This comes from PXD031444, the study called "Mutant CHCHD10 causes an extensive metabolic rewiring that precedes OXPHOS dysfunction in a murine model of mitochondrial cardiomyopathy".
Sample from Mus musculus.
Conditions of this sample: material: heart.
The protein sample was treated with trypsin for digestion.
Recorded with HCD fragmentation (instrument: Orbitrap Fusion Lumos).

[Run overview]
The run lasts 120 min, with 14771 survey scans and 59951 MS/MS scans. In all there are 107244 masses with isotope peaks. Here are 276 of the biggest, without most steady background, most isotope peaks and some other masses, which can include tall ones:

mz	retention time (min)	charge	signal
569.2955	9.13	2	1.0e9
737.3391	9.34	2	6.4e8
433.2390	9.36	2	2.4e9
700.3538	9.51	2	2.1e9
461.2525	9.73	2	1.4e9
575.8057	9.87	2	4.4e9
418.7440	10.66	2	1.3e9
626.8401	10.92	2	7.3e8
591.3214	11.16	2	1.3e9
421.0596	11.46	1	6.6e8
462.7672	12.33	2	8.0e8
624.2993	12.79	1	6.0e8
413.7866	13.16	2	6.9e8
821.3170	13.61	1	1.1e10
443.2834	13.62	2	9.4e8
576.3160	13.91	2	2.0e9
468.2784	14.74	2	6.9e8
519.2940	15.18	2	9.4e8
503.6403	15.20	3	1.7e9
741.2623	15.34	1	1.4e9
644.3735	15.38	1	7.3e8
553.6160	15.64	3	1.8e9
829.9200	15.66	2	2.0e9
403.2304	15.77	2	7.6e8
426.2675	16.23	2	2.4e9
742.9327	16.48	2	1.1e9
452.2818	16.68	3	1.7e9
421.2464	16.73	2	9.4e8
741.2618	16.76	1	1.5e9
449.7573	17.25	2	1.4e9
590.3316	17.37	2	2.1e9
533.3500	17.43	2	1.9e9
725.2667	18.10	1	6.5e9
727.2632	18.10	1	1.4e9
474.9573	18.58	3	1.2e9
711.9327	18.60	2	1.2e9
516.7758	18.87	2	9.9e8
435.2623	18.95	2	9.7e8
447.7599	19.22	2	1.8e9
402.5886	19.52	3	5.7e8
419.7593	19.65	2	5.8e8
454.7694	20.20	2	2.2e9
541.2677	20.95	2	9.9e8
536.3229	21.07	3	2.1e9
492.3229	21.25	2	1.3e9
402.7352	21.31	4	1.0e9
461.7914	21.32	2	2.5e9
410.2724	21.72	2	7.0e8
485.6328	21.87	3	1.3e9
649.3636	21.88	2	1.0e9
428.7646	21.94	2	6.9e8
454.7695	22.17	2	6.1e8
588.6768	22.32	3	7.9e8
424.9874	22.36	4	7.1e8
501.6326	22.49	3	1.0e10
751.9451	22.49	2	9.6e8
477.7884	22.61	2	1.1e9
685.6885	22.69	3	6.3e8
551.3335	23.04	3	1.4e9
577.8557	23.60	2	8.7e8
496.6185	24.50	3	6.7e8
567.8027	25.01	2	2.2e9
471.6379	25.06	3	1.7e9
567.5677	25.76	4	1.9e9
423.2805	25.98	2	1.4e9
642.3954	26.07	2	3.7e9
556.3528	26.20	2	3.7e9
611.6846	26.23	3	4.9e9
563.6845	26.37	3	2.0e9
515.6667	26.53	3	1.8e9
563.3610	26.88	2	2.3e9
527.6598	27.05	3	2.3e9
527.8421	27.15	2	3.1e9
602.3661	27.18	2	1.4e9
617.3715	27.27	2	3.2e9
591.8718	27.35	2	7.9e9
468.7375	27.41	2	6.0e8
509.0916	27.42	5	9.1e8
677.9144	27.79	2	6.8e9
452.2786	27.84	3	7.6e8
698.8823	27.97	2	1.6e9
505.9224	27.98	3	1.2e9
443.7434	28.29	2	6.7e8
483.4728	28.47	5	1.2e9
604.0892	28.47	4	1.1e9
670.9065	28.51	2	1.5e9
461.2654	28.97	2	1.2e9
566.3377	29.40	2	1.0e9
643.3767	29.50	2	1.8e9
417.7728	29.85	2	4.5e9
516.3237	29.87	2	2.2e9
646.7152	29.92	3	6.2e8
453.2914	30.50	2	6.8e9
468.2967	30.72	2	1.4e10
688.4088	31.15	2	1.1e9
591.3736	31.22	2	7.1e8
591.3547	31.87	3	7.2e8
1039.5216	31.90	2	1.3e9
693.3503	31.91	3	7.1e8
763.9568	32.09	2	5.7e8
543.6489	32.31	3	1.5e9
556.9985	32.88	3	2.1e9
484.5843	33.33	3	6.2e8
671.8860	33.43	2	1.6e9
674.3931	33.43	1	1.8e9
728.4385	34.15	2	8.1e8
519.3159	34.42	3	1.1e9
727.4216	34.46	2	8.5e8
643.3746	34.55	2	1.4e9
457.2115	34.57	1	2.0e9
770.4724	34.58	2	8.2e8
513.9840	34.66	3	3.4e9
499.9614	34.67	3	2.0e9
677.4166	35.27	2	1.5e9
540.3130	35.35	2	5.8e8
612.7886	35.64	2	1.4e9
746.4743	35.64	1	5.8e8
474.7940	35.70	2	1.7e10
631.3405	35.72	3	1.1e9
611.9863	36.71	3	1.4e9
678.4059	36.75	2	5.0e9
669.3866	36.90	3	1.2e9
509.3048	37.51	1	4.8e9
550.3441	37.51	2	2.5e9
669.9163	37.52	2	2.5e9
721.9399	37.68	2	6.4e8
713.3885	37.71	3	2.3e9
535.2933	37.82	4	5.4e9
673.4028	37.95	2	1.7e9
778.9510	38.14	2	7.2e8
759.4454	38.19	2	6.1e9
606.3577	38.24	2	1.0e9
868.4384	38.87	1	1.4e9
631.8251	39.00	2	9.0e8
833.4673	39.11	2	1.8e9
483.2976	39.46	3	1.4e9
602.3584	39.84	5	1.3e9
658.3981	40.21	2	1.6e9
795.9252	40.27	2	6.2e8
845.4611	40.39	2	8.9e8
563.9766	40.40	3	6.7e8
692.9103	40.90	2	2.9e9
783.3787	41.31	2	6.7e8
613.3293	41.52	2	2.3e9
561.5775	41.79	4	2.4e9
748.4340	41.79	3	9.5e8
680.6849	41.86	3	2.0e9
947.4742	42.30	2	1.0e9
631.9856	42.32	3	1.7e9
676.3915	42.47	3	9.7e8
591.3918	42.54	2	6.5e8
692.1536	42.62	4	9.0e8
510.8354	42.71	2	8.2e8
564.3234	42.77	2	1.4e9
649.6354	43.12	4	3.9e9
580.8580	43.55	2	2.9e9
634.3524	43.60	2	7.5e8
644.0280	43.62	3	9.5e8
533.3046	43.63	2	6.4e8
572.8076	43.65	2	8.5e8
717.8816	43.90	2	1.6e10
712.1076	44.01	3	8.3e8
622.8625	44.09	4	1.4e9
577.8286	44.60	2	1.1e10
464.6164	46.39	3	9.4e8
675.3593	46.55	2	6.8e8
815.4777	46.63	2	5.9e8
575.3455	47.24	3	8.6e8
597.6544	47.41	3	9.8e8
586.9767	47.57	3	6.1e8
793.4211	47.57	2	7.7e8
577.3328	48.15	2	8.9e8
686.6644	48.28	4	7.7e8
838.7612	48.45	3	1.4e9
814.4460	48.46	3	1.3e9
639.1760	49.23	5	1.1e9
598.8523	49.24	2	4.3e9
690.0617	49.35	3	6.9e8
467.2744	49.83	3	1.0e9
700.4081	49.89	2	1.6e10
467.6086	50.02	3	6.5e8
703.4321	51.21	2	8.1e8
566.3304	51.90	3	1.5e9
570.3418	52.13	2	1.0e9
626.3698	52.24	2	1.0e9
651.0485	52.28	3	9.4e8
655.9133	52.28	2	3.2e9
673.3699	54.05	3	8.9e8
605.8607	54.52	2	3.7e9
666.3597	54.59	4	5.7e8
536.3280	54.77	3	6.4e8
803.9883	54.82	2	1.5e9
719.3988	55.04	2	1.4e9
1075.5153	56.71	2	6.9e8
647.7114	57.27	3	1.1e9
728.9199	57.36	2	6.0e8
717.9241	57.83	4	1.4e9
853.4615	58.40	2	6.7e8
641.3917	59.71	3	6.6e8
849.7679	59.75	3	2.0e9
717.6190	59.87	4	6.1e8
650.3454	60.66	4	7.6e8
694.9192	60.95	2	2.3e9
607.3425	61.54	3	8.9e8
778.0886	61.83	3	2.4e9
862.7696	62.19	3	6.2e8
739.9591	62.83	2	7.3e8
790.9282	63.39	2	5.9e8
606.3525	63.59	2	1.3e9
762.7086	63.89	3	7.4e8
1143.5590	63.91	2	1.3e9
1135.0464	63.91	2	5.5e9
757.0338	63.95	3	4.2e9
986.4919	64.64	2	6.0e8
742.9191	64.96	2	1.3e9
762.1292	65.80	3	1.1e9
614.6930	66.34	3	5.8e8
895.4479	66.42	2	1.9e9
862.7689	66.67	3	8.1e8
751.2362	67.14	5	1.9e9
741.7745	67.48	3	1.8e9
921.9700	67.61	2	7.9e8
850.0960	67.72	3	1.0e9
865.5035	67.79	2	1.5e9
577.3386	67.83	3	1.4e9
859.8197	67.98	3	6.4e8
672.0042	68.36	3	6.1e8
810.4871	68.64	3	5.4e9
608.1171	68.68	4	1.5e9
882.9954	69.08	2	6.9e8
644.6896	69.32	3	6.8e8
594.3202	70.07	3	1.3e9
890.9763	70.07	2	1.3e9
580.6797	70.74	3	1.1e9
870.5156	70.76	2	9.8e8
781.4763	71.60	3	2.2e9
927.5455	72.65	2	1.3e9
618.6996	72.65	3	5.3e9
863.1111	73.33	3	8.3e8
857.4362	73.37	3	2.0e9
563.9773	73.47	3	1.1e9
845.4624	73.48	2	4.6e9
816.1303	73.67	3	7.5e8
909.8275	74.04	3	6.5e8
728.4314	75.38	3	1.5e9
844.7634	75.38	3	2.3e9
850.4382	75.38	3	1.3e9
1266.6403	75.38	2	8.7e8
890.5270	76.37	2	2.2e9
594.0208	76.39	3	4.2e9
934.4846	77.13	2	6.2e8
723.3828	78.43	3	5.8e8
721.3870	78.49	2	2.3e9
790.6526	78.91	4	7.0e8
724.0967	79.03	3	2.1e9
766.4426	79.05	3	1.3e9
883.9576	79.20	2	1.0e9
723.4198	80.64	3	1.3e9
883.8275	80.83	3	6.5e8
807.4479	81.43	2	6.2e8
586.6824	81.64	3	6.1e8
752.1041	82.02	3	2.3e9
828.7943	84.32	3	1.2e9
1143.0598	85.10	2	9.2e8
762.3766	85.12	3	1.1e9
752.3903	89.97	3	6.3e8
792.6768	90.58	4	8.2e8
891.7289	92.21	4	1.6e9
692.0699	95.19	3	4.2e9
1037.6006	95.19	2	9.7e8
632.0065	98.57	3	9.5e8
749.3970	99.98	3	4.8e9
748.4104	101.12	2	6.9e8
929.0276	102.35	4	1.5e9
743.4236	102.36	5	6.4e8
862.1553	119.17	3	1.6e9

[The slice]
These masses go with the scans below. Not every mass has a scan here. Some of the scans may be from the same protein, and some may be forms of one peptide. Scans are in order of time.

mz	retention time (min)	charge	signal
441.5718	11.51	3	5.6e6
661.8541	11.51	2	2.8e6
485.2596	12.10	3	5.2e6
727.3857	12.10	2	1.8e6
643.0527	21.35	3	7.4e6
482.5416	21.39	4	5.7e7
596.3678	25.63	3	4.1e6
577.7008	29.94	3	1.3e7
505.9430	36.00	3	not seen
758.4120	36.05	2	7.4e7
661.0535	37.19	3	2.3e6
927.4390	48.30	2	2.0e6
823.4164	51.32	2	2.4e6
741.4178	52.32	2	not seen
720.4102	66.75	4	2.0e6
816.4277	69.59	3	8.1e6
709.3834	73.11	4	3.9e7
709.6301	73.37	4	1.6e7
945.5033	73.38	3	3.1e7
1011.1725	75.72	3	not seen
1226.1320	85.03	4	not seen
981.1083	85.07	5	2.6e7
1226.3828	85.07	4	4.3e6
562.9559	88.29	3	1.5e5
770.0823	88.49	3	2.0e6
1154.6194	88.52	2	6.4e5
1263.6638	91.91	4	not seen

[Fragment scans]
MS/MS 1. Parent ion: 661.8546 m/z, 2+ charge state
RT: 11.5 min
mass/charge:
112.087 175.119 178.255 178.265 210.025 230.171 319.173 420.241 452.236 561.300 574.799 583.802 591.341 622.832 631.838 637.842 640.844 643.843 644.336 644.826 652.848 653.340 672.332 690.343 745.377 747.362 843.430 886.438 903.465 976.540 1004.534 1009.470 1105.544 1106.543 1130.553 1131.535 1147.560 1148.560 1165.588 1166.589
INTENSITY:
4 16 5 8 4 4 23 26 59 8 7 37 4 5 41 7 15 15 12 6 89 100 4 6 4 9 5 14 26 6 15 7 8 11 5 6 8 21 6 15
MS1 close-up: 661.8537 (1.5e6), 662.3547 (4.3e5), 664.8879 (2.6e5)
Peptide: (tmtpro)-DGRELEGSR (confidence 99%)
Protein: Nidogen-1 (Nid1, P10493)
Annotation: 112.09 is Imm-R-NH3 | 175.12 is y1 | 319.17 is y3 | 420.24 is b1 | 452.24 is y8²⁺ | 561.30 is y5 | 574.80 is b8²⁺ | 652.85 is precursor-H2O²⁺ | 653.34 is precursor-NH3²⁺ | 672.33 is y6-H2O | 690.34 is y6 | 745.38 is b4-NH3 | 886.44 is y8-NH3 | 903.47 is y8 | 976.54 is a6 | 1004.53 is b6

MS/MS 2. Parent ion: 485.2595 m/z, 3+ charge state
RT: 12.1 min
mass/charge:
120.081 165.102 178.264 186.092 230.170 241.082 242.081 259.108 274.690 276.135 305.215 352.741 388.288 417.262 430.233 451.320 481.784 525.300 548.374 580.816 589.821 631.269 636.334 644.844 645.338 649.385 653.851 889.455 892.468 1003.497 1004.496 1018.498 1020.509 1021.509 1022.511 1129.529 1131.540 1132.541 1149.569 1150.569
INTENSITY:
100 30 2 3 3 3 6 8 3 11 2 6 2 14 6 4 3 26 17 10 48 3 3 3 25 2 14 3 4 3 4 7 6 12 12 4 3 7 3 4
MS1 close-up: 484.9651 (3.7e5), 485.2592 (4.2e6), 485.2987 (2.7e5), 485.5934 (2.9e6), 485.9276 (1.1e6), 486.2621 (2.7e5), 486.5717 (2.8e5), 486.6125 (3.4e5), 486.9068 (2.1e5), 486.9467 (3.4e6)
Peptide: FQESEERPK(tmtpro) (confidence 99%)
Protein: Heat shock 70 kDa protein 4 (Hspa4, Q61316)
Annotation: 120.08 is Imm-F | 259.11 is b2-NH3 | 274.69 is y2²⁺ | 276.14 is b2 | 305.22 is cleaved tag | 352.74 is y3²⁺ | 417.26 is y4²⁺ | 451.32 is y1 | 481.78 is y5²⁺ | 525.30 is y6²⁺ | 548.37 is y2 | 580.82 is y7-H2O²⁺ | 589.82 is y7²⁺ | 644.84 is y8-H2O²⁺ | 645.34 is y8-NH3²⁺ | 653.85 is y8²⁺

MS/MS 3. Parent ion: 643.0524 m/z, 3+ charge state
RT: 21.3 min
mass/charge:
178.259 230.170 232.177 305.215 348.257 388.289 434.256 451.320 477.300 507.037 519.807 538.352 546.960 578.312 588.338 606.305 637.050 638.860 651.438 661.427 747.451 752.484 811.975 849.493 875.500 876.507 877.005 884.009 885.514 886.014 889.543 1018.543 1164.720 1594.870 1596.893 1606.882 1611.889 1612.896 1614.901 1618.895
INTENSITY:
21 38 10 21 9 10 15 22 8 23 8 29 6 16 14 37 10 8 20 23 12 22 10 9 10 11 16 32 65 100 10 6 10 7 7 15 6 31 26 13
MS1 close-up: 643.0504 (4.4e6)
Peptide: (tmtpro)-EGDK(tmtpro)HTLSK(tmtpro) (confidence 99%)
Protein: Protein S100-A6 (S100a6, P14069)
Annotation: 305.22 is cleaved tag | 434.26 is b1 | 451.32 is y1 | 519.81 is b4²⁺ | 538.35 is y2 | 578.31 is a3 | 588.34 is b5²⁺ | 606.31 is b3 | 637.05 is precursor-H2O³⁺ | 638.86 is b6²⁺ | 651.44 is y3 | 661.43 is y6²⁺ | 747.45 is y8²⁺ | 752.48 is y4 | 889.54 is y5

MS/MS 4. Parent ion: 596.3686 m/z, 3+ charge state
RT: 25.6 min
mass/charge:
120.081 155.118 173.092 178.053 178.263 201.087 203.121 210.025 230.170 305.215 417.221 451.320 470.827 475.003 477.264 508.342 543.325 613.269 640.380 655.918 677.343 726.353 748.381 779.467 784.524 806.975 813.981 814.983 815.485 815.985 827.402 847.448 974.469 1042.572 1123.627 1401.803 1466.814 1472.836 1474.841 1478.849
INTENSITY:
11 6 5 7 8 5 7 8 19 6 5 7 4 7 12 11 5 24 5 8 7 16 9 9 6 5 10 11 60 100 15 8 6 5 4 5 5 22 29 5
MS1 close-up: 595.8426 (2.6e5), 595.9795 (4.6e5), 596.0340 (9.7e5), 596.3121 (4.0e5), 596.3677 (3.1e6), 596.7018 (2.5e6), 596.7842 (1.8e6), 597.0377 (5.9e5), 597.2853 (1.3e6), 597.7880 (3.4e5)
Peptide: (tmtpro)-GDAEAVK(tmtpro)GK(tmtpro) (confidence 90%)
Protein: Legumain (Lgmn, O89017)
Annotation: 305.22 is cleaved tag | 451.32 is y1 | 470.83 is y3²⁺ | 477.26 is b2 | 508.34 is y2 | 640.38 is b7²⁺ | 655.92 is y7²⁺ | 677.34 is b4 | 748.38 is b5 | 847.45 is b6

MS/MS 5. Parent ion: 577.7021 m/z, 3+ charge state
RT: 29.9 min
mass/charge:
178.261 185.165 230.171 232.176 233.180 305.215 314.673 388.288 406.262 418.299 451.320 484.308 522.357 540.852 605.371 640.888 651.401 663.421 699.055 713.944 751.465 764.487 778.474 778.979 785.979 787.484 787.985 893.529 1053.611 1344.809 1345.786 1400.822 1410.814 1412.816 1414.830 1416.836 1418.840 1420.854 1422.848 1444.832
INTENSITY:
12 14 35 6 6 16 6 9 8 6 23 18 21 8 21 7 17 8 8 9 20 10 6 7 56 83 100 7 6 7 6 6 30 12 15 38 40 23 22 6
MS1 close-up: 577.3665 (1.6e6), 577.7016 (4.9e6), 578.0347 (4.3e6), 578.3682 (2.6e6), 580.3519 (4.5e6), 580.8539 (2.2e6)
Peptide: (tmtpro)-TK(tmtpro)EIEAK(tmtpro) (confidence 99%)
Protein: Heat shock 70 kDa protein 4 (Hspa4, Q61316)
Annotation: 305.22 is cleaved tag | 406.26 is b1 | 451.32 is y1 | 484.31 is b3²⁺ | 522.36 is y2 | 540.85 is b4²⁺ | 605.37 is b5²⁺ | 640.89 is b6²⁺ | 651.40 is y3 | 663.42 is y6²⁺ | 764.49 is y4 | 893.53 is y5

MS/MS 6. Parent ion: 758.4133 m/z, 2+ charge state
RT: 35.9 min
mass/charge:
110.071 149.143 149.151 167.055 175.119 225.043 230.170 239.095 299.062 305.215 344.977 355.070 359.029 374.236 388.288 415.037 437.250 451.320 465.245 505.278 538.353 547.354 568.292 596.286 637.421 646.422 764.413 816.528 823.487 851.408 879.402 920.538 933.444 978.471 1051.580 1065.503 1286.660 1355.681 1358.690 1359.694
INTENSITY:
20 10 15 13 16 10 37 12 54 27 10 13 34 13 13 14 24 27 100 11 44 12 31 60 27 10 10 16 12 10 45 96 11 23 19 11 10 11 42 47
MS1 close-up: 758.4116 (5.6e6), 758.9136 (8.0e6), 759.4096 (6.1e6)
Peptide: (tmtpro)-C(cam)MPGEVSK(tmtpro) (confidence 99%)
Protein: Nidogen-1 (Nid1, P10493)
Annotation: 305.22 is cleaved tag | 437.25 is a1 | 451.32 is y1 | 465.25 is b1 | 538.35 is y2 | 568.29 is a2 | 596.29 is b2 | 637.42 is y3 | 823.49 is y5 | 851.41 is a5 | 879.40 is b5 | 920.54 is y6 | 978.47 is b6 | 1051.58 is y7 | 1065.50 is b7

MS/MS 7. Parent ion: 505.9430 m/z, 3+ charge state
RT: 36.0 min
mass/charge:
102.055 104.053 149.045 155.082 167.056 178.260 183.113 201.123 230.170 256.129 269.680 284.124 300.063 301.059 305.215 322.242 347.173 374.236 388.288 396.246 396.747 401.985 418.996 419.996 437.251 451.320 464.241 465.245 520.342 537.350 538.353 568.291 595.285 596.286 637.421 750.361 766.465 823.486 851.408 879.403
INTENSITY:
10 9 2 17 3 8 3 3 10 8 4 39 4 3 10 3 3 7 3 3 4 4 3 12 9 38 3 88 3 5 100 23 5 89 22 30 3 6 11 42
The same neutral mass as scan 6, in a different charge state and at about the same time. Shared peaks include that scan's b1, b2, b5, y1, y2, y3 and y5.
Peptide: (tmtpro)-C(cam)MPGEVSK(tmtpro) (confidence 99%)
Protein: Nidogen-1 (Nid1, P10493)
Annotation: 102.06 is Imm-E | 104.05 is Imm-M | 155.08 is int PG | 269.68 is y2²⁺ | 284.12 is int PGE | 305.22 is cleaved tag | 437.25 is a1 | 451.32 is y1 | 465.25 is b1 | 520.34 is y2-H2O | 538.35 is y2 | 568.29 is a2 | 596.29 is b2 | 637.42 is y3 | 750.36 is b4 | 766.47 is y4 | 823.49 is y5 | 851.41 is a5 | 879.40 is b5

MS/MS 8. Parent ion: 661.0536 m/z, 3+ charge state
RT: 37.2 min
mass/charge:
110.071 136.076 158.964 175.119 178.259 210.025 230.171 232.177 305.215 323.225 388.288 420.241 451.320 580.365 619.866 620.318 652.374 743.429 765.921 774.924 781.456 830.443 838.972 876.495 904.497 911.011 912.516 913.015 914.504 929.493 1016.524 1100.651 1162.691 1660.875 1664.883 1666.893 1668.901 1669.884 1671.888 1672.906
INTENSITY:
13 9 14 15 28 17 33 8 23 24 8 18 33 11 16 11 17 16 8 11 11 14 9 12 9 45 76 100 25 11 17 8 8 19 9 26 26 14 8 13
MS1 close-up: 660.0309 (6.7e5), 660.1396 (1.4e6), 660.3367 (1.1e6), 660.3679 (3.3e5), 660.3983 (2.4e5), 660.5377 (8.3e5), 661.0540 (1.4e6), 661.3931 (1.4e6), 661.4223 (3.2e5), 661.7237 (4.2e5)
Peptide: (tmtpro)-DK(tmtpro)LSGEYEK(tmtpro) (confidence 99%)
Protein: Heat shock 70 kDa protein 4 (Hspa4, Q61316)
Annotation: 136.08 is Imm-Y | 305.22 is cleaved tag | 420.24 is b1 | 451.32 is y1 | 580.37 is y2 | 619.87 is b6²⁺ | 743.43 is y3 | 765.92 is b8²⁺ | 781.46 is y8²⁺ | 929.49 is y5 | 1016.52 is y6

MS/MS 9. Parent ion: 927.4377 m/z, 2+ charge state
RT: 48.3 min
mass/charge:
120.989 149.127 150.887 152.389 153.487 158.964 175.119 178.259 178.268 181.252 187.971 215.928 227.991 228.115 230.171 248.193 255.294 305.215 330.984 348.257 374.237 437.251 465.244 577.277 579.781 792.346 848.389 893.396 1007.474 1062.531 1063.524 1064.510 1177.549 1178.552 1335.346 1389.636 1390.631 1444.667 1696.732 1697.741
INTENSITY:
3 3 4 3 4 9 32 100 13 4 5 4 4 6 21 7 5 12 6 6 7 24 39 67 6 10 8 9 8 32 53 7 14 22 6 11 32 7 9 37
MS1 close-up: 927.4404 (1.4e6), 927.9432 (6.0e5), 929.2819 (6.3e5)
Peptide: (tmtpro)-C(cam)PDN(deam)TLGVDC(cam)IER (confidence 99%)
Protein: Nidogen-1 (Nid1, P10493)
Annotation: 175.12 is y1 | 305.22 is cleaved tag | 437.25 is a1 | 465.24 is b1 | 577.28 is y4 | 792.35 is b4 | 848.39 is y7 | 893.40 is b5 | 1062.53 is y9 | 1063.52 is b7 | 1177.55 is y10 | 1389.64 is y12

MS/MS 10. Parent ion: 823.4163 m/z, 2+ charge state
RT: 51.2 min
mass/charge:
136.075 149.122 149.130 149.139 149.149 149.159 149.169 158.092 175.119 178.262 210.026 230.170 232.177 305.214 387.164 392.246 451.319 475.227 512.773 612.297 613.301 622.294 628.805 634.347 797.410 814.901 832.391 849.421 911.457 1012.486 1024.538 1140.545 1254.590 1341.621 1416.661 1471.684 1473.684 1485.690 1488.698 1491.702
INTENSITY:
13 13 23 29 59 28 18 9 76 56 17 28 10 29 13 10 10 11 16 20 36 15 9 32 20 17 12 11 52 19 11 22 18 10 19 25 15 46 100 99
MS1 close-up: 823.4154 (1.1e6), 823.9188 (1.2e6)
Peptide: (tmtpro)-SNGAYNIFANDR (confidence 99%)
Protein: Nidogen-1 (Nid1, P10493)
Annotation: 136.08 is Imm-Y | 158.09 is y1-NH3 | 175.12 is y1 | 305.21 is cleaved tag | 387.16 is y3-NH3 | 392.25 is b1 | 475.23 is y4 | 622.29 is y5 | 634.35 is b4 | 797.41 is b5 | 814.90 is precursor-NH3²⁺ | 832.39 is y7-NH3 | 849.42 is y7 | 911.46 is b6 | 1012.49 is y8 | 1024.54 is b7 | 1140.55 is y10 | 1254.59 is y11

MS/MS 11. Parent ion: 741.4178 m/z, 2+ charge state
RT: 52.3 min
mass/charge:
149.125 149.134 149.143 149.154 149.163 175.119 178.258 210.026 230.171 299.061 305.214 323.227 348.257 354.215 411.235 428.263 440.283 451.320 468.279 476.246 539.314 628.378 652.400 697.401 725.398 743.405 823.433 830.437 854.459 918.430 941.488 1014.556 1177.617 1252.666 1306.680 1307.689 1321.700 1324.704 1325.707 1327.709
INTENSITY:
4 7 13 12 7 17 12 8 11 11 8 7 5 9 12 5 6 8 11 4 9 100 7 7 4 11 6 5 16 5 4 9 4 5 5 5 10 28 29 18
Peptide: (tmtpro)-YALSN(deam)SIGPVR (confidence 99%)
Protein: Nidogen-1 (Nid1, P10493)
Annotation: 175.12 is y1 | 305.21 is cleaved tag | 354.22 is y3-NH3 | 411.24 is y4-NH3 | 428.26 is y4 | 440.28 is a1 | 468.28 is b1 | 539.31 is b2 | 628.38 is y6 | 652.40 is b3 | 725.40 is y7-H2O | 743.41 is y7 | 830.44 is y8 | 854.46 is b5 | 941.49 is b6 | 1014.56 is y10

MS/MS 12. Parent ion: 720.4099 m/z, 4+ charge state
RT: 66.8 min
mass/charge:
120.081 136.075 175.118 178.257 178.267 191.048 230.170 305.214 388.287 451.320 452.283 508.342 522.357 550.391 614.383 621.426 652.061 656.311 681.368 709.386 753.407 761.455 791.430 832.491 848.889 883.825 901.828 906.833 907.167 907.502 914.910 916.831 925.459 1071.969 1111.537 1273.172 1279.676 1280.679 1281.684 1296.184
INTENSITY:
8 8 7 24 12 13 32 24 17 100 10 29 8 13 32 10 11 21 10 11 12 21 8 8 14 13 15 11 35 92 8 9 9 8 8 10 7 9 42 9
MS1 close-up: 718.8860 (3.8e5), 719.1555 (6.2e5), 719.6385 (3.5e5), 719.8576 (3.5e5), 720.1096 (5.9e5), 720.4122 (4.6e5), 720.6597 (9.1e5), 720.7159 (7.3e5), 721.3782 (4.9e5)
Peptide: (tmtpro)-FQESEERPK(tmtpro)LFEELGK(tmtpro) (confidence 90%)
Protein: Heat shock 70 kDa protein 4 (Hspa4, Q61316)
Annotation: 120.08 is Imm-F | 305.21 is cleaved tag | 451.32 is y1 | 452.28 is b1 | 508.34 is y2 | 621.43 is y3 | 652.06 is y11³⁺ | 709.39 is b3 | 753.41 is b13³⁺ | 925.46 is b5

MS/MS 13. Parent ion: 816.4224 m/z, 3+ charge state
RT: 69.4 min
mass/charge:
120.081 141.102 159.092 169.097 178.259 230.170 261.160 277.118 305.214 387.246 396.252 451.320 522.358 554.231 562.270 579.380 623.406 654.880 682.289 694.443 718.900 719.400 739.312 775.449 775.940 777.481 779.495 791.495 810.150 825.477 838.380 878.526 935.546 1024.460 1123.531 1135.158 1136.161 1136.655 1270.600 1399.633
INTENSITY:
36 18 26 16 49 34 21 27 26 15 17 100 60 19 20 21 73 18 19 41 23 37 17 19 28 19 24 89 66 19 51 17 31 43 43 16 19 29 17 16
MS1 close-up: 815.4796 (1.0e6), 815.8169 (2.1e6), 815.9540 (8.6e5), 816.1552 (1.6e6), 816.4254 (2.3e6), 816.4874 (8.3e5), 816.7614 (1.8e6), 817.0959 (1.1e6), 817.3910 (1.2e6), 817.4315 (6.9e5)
Peptide: SSNAGHQGVWVFEIGSPATAK(tmtpro) (confidence 90%)
Protein: Nidogen-1 (Nid1, P10493)
Annotation: 120.08 is Imm-F | 141.10 is int PA-CO | 159.09 is Imm-W | 169.10 is int PA | 277.12 is int FE | 305.21 is cleaved tag | 387.25 is y5-H2O²⁺ | 396.25 is y5²⁺ | 451.32 is y1 | 522.36 is y2 | 554.23 is b6 | 562.27 is b11²⁺ | 623.41 is y3 | 682.29 is b7 | 694.44 is y4 | 739.31 is b8 | 791.50 is y5 | 838.38 is b9 | 878.53 is y6 | 935.55 is y7 | 1024.46 is b10 | 1123.53 is b11 | 1270.60 is b12 | 1399.63 is b13

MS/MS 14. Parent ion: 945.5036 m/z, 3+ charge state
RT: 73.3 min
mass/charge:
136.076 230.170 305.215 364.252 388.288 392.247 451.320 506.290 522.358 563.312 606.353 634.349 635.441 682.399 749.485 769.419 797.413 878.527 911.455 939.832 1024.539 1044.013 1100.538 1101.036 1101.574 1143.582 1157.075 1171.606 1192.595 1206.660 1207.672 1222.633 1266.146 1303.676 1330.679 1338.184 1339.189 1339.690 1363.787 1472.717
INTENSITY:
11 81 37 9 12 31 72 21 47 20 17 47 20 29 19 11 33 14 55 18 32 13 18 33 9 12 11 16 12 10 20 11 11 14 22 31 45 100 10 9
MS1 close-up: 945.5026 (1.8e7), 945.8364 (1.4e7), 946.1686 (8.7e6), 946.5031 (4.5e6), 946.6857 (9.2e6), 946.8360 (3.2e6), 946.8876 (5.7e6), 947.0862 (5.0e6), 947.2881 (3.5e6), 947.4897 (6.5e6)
Against scan 10, the neutral mass is about 1188.67 Da heavier. Shared peaks include that scan's b1, b4, b5, b6 and b7. Shifted by that mass: scan 10's y1 to 1363.79 (y9 here).
Peptide: (tmtpro)-SNGAYNIFANDRESIENLAK(tmtpro) (confidence 99%)
Protein: Nidogen-1 (Nid1, P10493)
Annotation: 136.08 is Imm-Y | 305.22 is cleaved tag | 364.25 is a1 | 392.25 is b1 | 451.32 is y1 | 506.29 is b2 | 522.36 is y2 | 563.31 is b3 | 606.35 is a4 | 634.35 is b4 | 635.44 is y3 | 682.40 is y9²⁺ | 749.49 is y4 | 769.42 is a5 | 797.41 is b5 | 878.53 is y5 | 911.46 is b6 | 939.83 is precursor-NH3³⁺ | 1024.54 is b7 | 1100.54 is b17²⁺ | 1101.04 is b17²⁺ isotope | 1157.08 is b18²⁺ | 1171.61 is b8 | 1192.60 is b19²⁺ | 1363.79 is y9

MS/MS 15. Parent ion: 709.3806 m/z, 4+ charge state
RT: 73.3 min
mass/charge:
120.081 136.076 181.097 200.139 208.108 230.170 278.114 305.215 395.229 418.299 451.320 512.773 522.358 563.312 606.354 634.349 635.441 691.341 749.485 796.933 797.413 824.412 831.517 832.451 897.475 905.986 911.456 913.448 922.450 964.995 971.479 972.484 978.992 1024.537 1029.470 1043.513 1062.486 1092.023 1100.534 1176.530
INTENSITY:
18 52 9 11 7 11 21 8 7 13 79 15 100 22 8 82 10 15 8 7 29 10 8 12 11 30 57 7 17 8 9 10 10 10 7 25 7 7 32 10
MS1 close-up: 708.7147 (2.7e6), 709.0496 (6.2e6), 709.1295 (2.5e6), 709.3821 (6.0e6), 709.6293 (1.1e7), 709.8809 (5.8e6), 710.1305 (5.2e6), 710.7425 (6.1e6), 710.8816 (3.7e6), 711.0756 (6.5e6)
Same neutral mass as scan 14, in a different charge state and at about the same time. Shared peaks include that scan's b5, b6, b7, b17²⁺, y1, y2, y3 and y4.
Peptide: (tmtpro)-SNGAYNIFANDRESIENLAK(tmtpro) (confidence 99%)
Protein: Nidogen-1 (Nid1, P10493)
Annotation: 120.08 is Imm-F | 136.08 is Imm-Y | 278.11 is int YN | 305.22 is cleaved tag | 451.32 is y1 | 522.36 is y2 | 563.31 is b3 | 606.35 is a4 | 634.35 is b4 | 635.44 is y3 | 749.49 is y4 | 796.93 is y11²⁺ | 797.41 is b5 | 832.45 is y12²⁺ | 897.48 is y13-NH3²⁺ | 905.99 is y13²⁺ | 911.46 is b6 | 913.45 is b14-H2O²⁺ | 922.45 is b14²⁺ | 978.99 is b15²⁺ | 1024.54 is b7 | 1043.51 is b16²⁺ | 1092.02 is b17-NH3²⁺ | 1100.53 is b17²⁺

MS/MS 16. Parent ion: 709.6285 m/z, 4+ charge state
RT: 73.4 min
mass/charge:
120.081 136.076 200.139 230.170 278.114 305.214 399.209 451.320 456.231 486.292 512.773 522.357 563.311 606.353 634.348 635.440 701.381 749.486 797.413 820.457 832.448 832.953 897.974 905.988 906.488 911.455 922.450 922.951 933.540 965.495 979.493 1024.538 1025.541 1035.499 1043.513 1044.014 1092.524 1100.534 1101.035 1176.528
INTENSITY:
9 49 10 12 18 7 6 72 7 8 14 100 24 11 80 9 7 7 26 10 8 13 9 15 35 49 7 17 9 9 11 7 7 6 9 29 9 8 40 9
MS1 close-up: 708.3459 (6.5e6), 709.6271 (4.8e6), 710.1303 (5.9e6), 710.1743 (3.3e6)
Peptide: (tmtpro)-SNGAYNIFANDRESIENLAK(tmtpro) picked at isotope +1 (confidence 70%); else (tmtpro)-SNGAYNIFAN(deam)DRESIENLAK(tmtpro) (confidence 15%)
Protein: Nidogen-1 (Nid1, P10493)
Annotation (top candidate): 120.08 is Imm-F | 136.08 is Imm-Y | 278.11 is int YN | 305.21 is cleaved tag | 451.32 is y1 | 522.36 is y2 | 563.31 is b3 | 606.35 is a4 | 634.35 is b4 | 635.44 is y3 | 749.49 is y4 | 797.41 is b5 | 832.45 is y12²⁺ | 832.95 is y12²⁺ isotope | 905.99 is y13²⁺ | 906.49 is y13²⁺ isotope | 911.46 is b6 | 922.45 is b14²⁺ | 922.95 is b14²⁺ isotope | 1024.54 is b7 | 1025.54 is b7 isotope | 1043.51 is b16²⁺ | 1044.01 is b16²⁺ isotope | 1100.53 is b17²⁺ | 1101.04 is b17²⁺ isotope

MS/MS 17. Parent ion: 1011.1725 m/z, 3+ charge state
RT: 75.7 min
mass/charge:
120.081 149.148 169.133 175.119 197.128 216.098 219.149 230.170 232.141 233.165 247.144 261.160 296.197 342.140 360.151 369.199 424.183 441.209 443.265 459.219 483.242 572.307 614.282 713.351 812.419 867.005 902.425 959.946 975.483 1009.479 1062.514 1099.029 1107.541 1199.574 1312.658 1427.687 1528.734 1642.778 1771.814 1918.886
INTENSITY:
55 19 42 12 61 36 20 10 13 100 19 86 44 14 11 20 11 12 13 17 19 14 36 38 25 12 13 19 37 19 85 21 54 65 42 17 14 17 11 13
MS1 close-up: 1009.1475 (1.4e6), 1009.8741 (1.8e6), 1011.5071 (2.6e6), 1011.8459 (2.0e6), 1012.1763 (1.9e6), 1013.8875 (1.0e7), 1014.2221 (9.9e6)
Peptide: IFVGSSQVPVVFENTDLHSYVVMNHGR (confidence 99%)
Protein: Nidogen-1 (Nid1, P10493)
Annotation: 120.08 is Imm-F | 169.13 is int VP-CO | 175.12 is y1 | 197.13 is int VP | 216.10 is int SQ | 219.15 is int FV-CO | 232.14 is y2 | 233.17 is a2 | 247.14 is int FV | 261.16 is b2 | 296.20 is int VPV | 360.15 is int GSSQ | 369.20 is y3 | 443.27 is int PVVF | 483.24 is y4 | 572.31 is int PVVFE | 614.28 is y5 | 713.35 is y6 | 812.42 is y7 | 959.95 is y16²⁺ | 975.48 is y8 | 1009.48 is y17²⁺ | 1062.51 is y9 | 1099.03 is y19-NH3²⁺ | 1107.54 is y19²⁺ | 1199.57 is y10 | 1312.66 is y11 | 1427.69 is y12 | 1528.73 is y13 | 1642.78 is y14 | 1771.81 is y15 | 1918.89 is y16

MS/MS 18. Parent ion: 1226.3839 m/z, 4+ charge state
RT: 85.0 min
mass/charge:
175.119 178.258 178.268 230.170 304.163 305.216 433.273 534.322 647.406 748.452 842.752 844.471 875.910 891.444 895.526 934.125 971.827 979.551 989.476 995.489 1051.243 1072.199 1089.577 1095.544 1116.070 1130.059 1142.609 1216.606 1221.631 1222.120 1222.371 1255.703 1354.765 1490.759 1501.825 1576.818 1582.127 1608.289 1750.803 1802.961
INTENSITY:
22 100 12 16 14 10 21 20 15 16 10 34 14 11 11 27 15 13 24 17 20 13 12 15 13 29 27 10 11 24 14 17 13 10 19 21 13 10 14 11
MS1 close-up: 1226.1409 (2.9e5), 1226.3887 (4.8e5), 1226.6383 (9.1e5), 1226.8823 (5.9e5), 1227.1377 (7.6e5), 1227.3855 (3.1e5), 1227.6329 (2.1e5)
Peptide: (tmtpro)-QTITFQEC(cam)AHDDARPALPSTQQLSVDSVFVLYNK(tmtpro)EER picked at isotope +1 (confidence 75%); else (tmtpro)-QTITFQEC(cam)AHDDARPALPSTQQ(deam)LSVDSVFVLYNK(tmtpro)EER (confidence 5%); else (tmtpro)-QTITFQEC(cam)AHDDARPALPSTQ(deam)QLSVDSVFVLYNK(tmtpro)EER (confidence 5%)
Protein: Nidogen-1 (Nid1, P10493)
Annotation (top candidate): 175.12 is y1 | 304.16 is y2 | 305.22 is cleaved tag | 433.27 is b1 | 534.32 is b2 | 647.41 is b3 | 748.45 is b4 | 844.47 is y11²⁺ | 875.91 is b12²⁺ | 891.44 is b21³⁺ | 895.53 is b5 | 934.13 is b22³⁺ | 971.83 is b23³⁺ | 979.55 is y5 | 989.48 is b14²⁺ | 1051.24 is y25³⁺ | 1072.20 is b26³⁺ | 1089.58 is y26³⁺ | 1130.06 is b17²⁺ | 1142.61 is y6 | 1221.63 is precursor-H2O⁴⁺ | 1222.12 is b19²⁺ | 1255.70 is y7 | 1354.77 is y8 | 1501.83 is y9 | 1750.80 is b12 | 1802.96 is y12

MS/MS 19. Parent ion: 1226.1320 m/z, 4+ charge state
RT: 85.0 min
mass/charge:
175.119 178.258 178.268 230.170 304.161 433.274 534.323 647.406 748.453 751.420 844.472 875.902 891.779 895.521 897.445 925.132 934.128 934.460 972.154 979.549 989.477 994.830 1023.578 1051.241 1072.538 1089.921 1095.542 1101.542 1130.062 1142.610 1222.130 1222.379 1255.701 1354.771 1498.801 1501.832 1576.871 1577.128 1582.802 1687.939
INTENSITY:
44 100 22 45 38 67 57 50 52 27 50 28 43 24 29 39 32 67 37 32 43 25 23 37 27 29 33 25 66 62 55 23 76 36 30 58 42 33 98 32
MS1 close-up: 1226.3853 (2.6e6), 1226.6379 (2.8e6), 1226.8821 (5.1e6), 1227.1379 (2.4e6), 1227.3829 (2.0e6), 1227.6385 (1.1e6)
Peptide: (tmtpro)-QTITFQEC(cam)AHDDARPALPSTQQLSVDSVFVLYNK(tmtpro)EER (confidence 99%)
Protein: Nidogen-1 (Nid1, P10493)
Annotation: 175.12 is y1 | 304.16 is y2 | 433.27 is b1 | 534.32 is b2 | 647.41 is b3 | 748.45 is b4 | 751.42 is y9²⁺ | 844.47 is y11²⁺ | 875.90 is b12²⁺ | 895.52 is b5 | 934.13 is b22³⁺ | 934.46 is b22³⁺ isotope | 979.55 is y5 | 989.48 is b14²⁺ | 1023.58 is b6 | 1051.24 is y25³⁺ | 1130.06 is b17²⁺ | 1142.61 is y6 | 1255.70 is y7 | 1354.77 is y8 | 1501.83 is y9 | 1687.94 is y11

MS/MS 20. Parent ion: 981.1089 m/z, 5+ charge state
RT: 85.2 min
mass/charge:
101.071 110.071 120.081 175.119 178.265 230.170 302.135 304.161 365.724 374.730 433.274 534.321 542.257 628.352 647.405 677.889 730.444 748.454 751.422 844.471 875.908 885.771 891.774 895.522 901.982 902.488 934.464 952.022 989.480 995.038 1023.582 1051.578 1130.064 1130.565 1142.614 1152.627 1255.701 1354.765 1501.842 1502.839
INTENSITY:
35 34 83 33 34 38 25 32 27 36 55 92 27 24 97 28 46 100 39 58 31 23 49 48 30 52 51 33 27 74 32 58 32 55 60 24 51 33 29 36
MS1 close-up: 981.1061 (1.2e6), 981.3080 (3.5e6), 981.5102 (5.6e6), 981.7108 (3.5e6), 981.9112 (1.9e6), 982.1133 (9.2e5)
Same neutral mass as scan 19, at another charge and at about the same time. Shared peaks include scan 19's y1, y2, y6, y7, y8, y9, y9²⁺ and y11²⁺.
Peptide: (tmtpro)-QTITFQEC(cam)AHDDARPALPSTQQLSVDSVFVLYNK(tmtpro)EER (confidence 99%)
Protein: Nidogen-1 (Nid1, P10493)
Annotation: 101.07 is Imm-Q | 110.07 is Imm-H | 120.08 is Imm-F | 175.12 is y1 | 302.14 is int SVD | 304.16 is y2 | 433.27 is b1 | 534.32 is b2 | 542.26 is int PSTQQ | 628.35 is y7²⁺ | 647.41 is b3 | 677.89 is y8²⁺ | 730.44 is b4-H2O | 748.45 is b4 | 751.42 is y9²⁺ | 844.47 is y11²⁺ | 875.91 is b12²⁺ | 895.52 is b5 | 901.98 is y12²⁺ | 902.49 is y12²⁺ isotope | 989.48 is b14²⁺ | 995.04 is y14²⁺ | 1023.58 is b6 | 1051.58 is y15²⁺ | 1130.06 is b17²⁺ | 1130.57 is b17²⁺ isotope | 1142.61 is y6 | 1152.63 is b7 | 1255.70 is y7 | 1354.77 is y8 | 1501.84 is y9 | 1502.84 is y9 isotope

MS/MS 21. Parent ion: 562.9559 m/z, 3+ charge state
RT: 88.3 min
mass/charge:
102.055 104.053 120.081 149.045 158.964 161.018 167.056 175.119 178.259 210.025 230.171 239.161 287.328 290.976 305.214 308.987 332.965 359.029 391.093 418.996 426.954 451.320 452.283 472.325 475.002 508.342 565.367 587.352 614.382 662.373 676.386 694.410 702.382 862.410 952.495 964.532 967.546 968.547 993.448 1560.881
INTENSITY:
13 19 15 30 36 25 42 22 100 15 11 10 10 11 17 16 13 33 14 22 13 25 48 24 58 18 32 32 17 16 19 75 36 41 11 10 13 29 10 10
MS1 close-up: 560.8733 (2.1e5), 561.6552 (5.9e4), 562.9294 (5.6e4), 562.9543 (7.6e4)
Peptide: (tmtpro)-FLEMC(cam)DDLLAR (confidence 99%)
Protein: Heat shock 70 kDa protein 4 (Hspa4, Q61316)
Annotation: 102.06 is Imm-E | 104.05 is Imm-M | 120.08 is Imm-F | 175.12 is y1 | 305.21 is cleaved tag | 391.09 is int C(cam)DD | 452.28 is b1 | 472.33 is y4 | 565.37 is b2 | 587.35 is y5 | 694.41 is b3 | 702.38 is y6 | 862.41 is y7 | 993.45 is y8

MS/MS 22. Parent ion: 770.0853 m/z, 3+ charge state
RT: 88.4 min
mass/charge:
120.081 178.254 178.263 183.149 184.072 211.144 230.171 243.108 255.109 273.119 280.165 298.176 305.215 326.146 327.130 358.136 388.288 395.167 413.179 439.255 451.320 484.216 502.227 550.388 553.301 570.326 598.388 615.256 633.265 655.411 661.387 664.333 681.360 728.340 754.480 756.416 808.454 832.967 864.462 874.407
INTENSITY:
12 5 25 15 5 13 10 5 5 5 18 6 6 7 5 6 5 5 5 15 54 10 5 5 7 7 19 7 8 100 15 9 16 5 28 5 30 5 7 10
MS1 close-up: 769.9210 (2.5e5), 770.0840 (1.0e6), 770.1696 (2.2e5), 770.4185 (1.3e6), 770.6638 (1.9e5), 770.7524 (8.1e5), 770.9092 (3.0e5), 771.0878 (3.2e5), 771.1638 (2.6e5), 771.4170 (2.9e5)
Peptide: AGGSASAMLQPLLDNQVGFK(tmtpro) (confidence 90%)
Protein: Proteasome subunit beta type-1 (Psmb1, O09061)
Annotation: 120.08 is Imm-F | 183.15 is int PL-CO | 211.14 is int PL | 243.11 is int NQ | 255.11 is b4-H2O | 273.12 is b4 | 305.22 is cleaved tag | 326.15 is b5-H2O | 358.14 is int DNQ | 413.18 is b6-H2O | 439.26 is int PLLD | 451.32 is y1 | 484.22 is b7-H2O | 502.23 is b7 | 553.30 is int PLLDN | 598.39 is y2 | 615.26 is b8-H2O | 633.27 is b8 | 655.41 is y3 | 681.36 is int PLLDNQ | 728.34 is b9-H2O | 754.48 is y4 | 874.41 is b10

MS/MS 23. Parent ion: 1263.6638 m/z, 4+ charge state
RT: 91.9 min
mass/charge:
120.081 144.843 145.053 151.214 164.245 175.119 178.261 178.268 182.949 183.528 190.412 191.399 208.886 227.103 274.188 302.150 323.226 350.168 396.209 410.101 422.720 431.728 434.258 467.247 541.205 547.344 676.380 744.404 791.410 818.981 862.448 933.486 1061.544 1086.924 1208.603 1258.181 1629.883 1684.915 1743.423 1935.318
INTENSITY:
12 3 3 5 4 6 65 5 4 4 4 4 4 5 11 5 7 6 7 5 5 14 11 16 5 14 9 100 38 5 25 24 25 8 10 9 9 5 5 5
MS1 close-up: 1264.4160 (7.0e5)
Peptide: no confident match

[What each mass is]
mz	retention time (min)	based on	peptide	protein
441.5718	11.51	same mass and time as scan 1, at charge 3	(tmtpro)-DGRELEGSR	Nid1
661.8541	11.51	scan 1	(tmtpro)-DGRELEGSR	Nid1
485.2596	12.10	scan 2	FQESEERPK(tmtpro)	Hspa4
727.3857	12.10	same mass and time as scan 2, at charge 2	FQESEERPK(tmtpro)	Hspa4
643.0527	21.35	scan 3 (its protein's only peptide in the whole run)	(tmtpro)-EGDK(tmtpro)HTLSK(tmtpro)	S100a6 (rests on one peptide)
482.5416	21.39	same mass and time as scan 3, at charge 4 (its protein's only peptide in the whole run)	(tmtpro)-EGDK(tmtpro)HTLSK(tmtpro)	S100a6 (rests on one peptide)
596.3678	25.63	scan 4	(tmtpro)-GDAEAVK(tmtpro)GK(tmtpro)	Lgmn
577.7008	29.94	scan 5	(tmtpro)-TK(tmtpro)EIEAK(tmtpro)	Hspa4
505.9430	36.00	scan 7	(tmtpro)-C(cam)MPGEVSK(tmtpro)	Nid1
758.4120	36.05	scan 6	(tmtpro)-C(cam)MPGEVSK(tmtpro)	Nid1
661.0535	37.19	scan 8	(tmtpro)-DK(tmtpro)LSGEYEK(tmtpro)	Hspa4
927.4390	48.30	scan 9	(tmtpro)-C(cam)PDN(deam)TLGVDC(cam)IER	Nid1
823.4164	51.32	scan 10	(tmtpro)-SNGAYNIFANDR	Nid1
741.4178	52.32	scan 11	(tmtpro)-YALSN(deam)SIGPVR	Nid1
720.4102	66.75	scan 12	(tmtpro)-FQESEERPK(tmtpro)LFEELGK(tmtpro)	Hspa4
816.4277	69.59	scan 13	SSNAGHQGVWVFEIGSPATAK(tmtpro)	Nid1
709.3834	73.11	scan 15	(tmtpro)-SNGAYNIFANDRESIENLAK(tmtpro)	Nid1
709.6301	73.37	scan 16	(tmtpro)-SNGAYNIFANDRESIENLAK(tmtpro) picked at isotope +1 (uncertain)	Nid1
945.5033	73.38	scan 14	(tmtpro)-SNGAYNIFANDRESIENLAK(tmtpro)	Nid1
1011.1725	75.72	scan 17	IFVGSSQVPVVFENTDLHSYVVMNHGR	Nid1
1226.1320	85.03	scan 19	(tmtpro)-QTITFQEC(cam)AHDDARPALPSTQQLSVDSVFVLYNK(tmtpro)EER	Nid1
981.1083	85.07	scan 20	(tmtpro)-QTITFQEC(cam)AHDDARPALPSTQQLSVDSVFVLYNK(tmtpro)EER	Nid1
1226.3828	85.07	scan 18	(tmtpro)-QTITFQEC(cam)AHDDARPALPSTQQLSVDSVFVLYNK(tmtpro)EER picked at isotope +1 (modification uncertain)	Nid1
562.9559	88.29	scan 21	(tmtpro)-FLEMC(cam)DDLLAR	Hspa4
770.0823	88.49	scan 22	AGGSASAMLQPLLDNQVGFK(tmtpro)	Psmb1
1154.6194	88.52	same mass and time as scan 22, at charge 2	AGGSASAMLQPLLDNQVGFK(tmtpro)	Psmb1
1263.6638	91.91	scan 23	unassigned	-

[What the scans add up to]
- Scans 1, 6, 7, 9, 10, 11, 13, 14, 15, 16, 17, 18, 19 and 20: 9 peptides of Nidogen-1 (Nid1, P10493). These scans cover residues 232-272, 440-466, 609-645, 649-659, 837-844, 900-908 and 1232-1244 of its 1245 residues.
- Scans 2, 5, 8, 12 and 21: 5 peptides of Heat shock 70 kDa protein 4 (Hspa4, Q61316). These scans cover residues 306-316, 631-639, 690-705 and 766-772 of its 841 residues.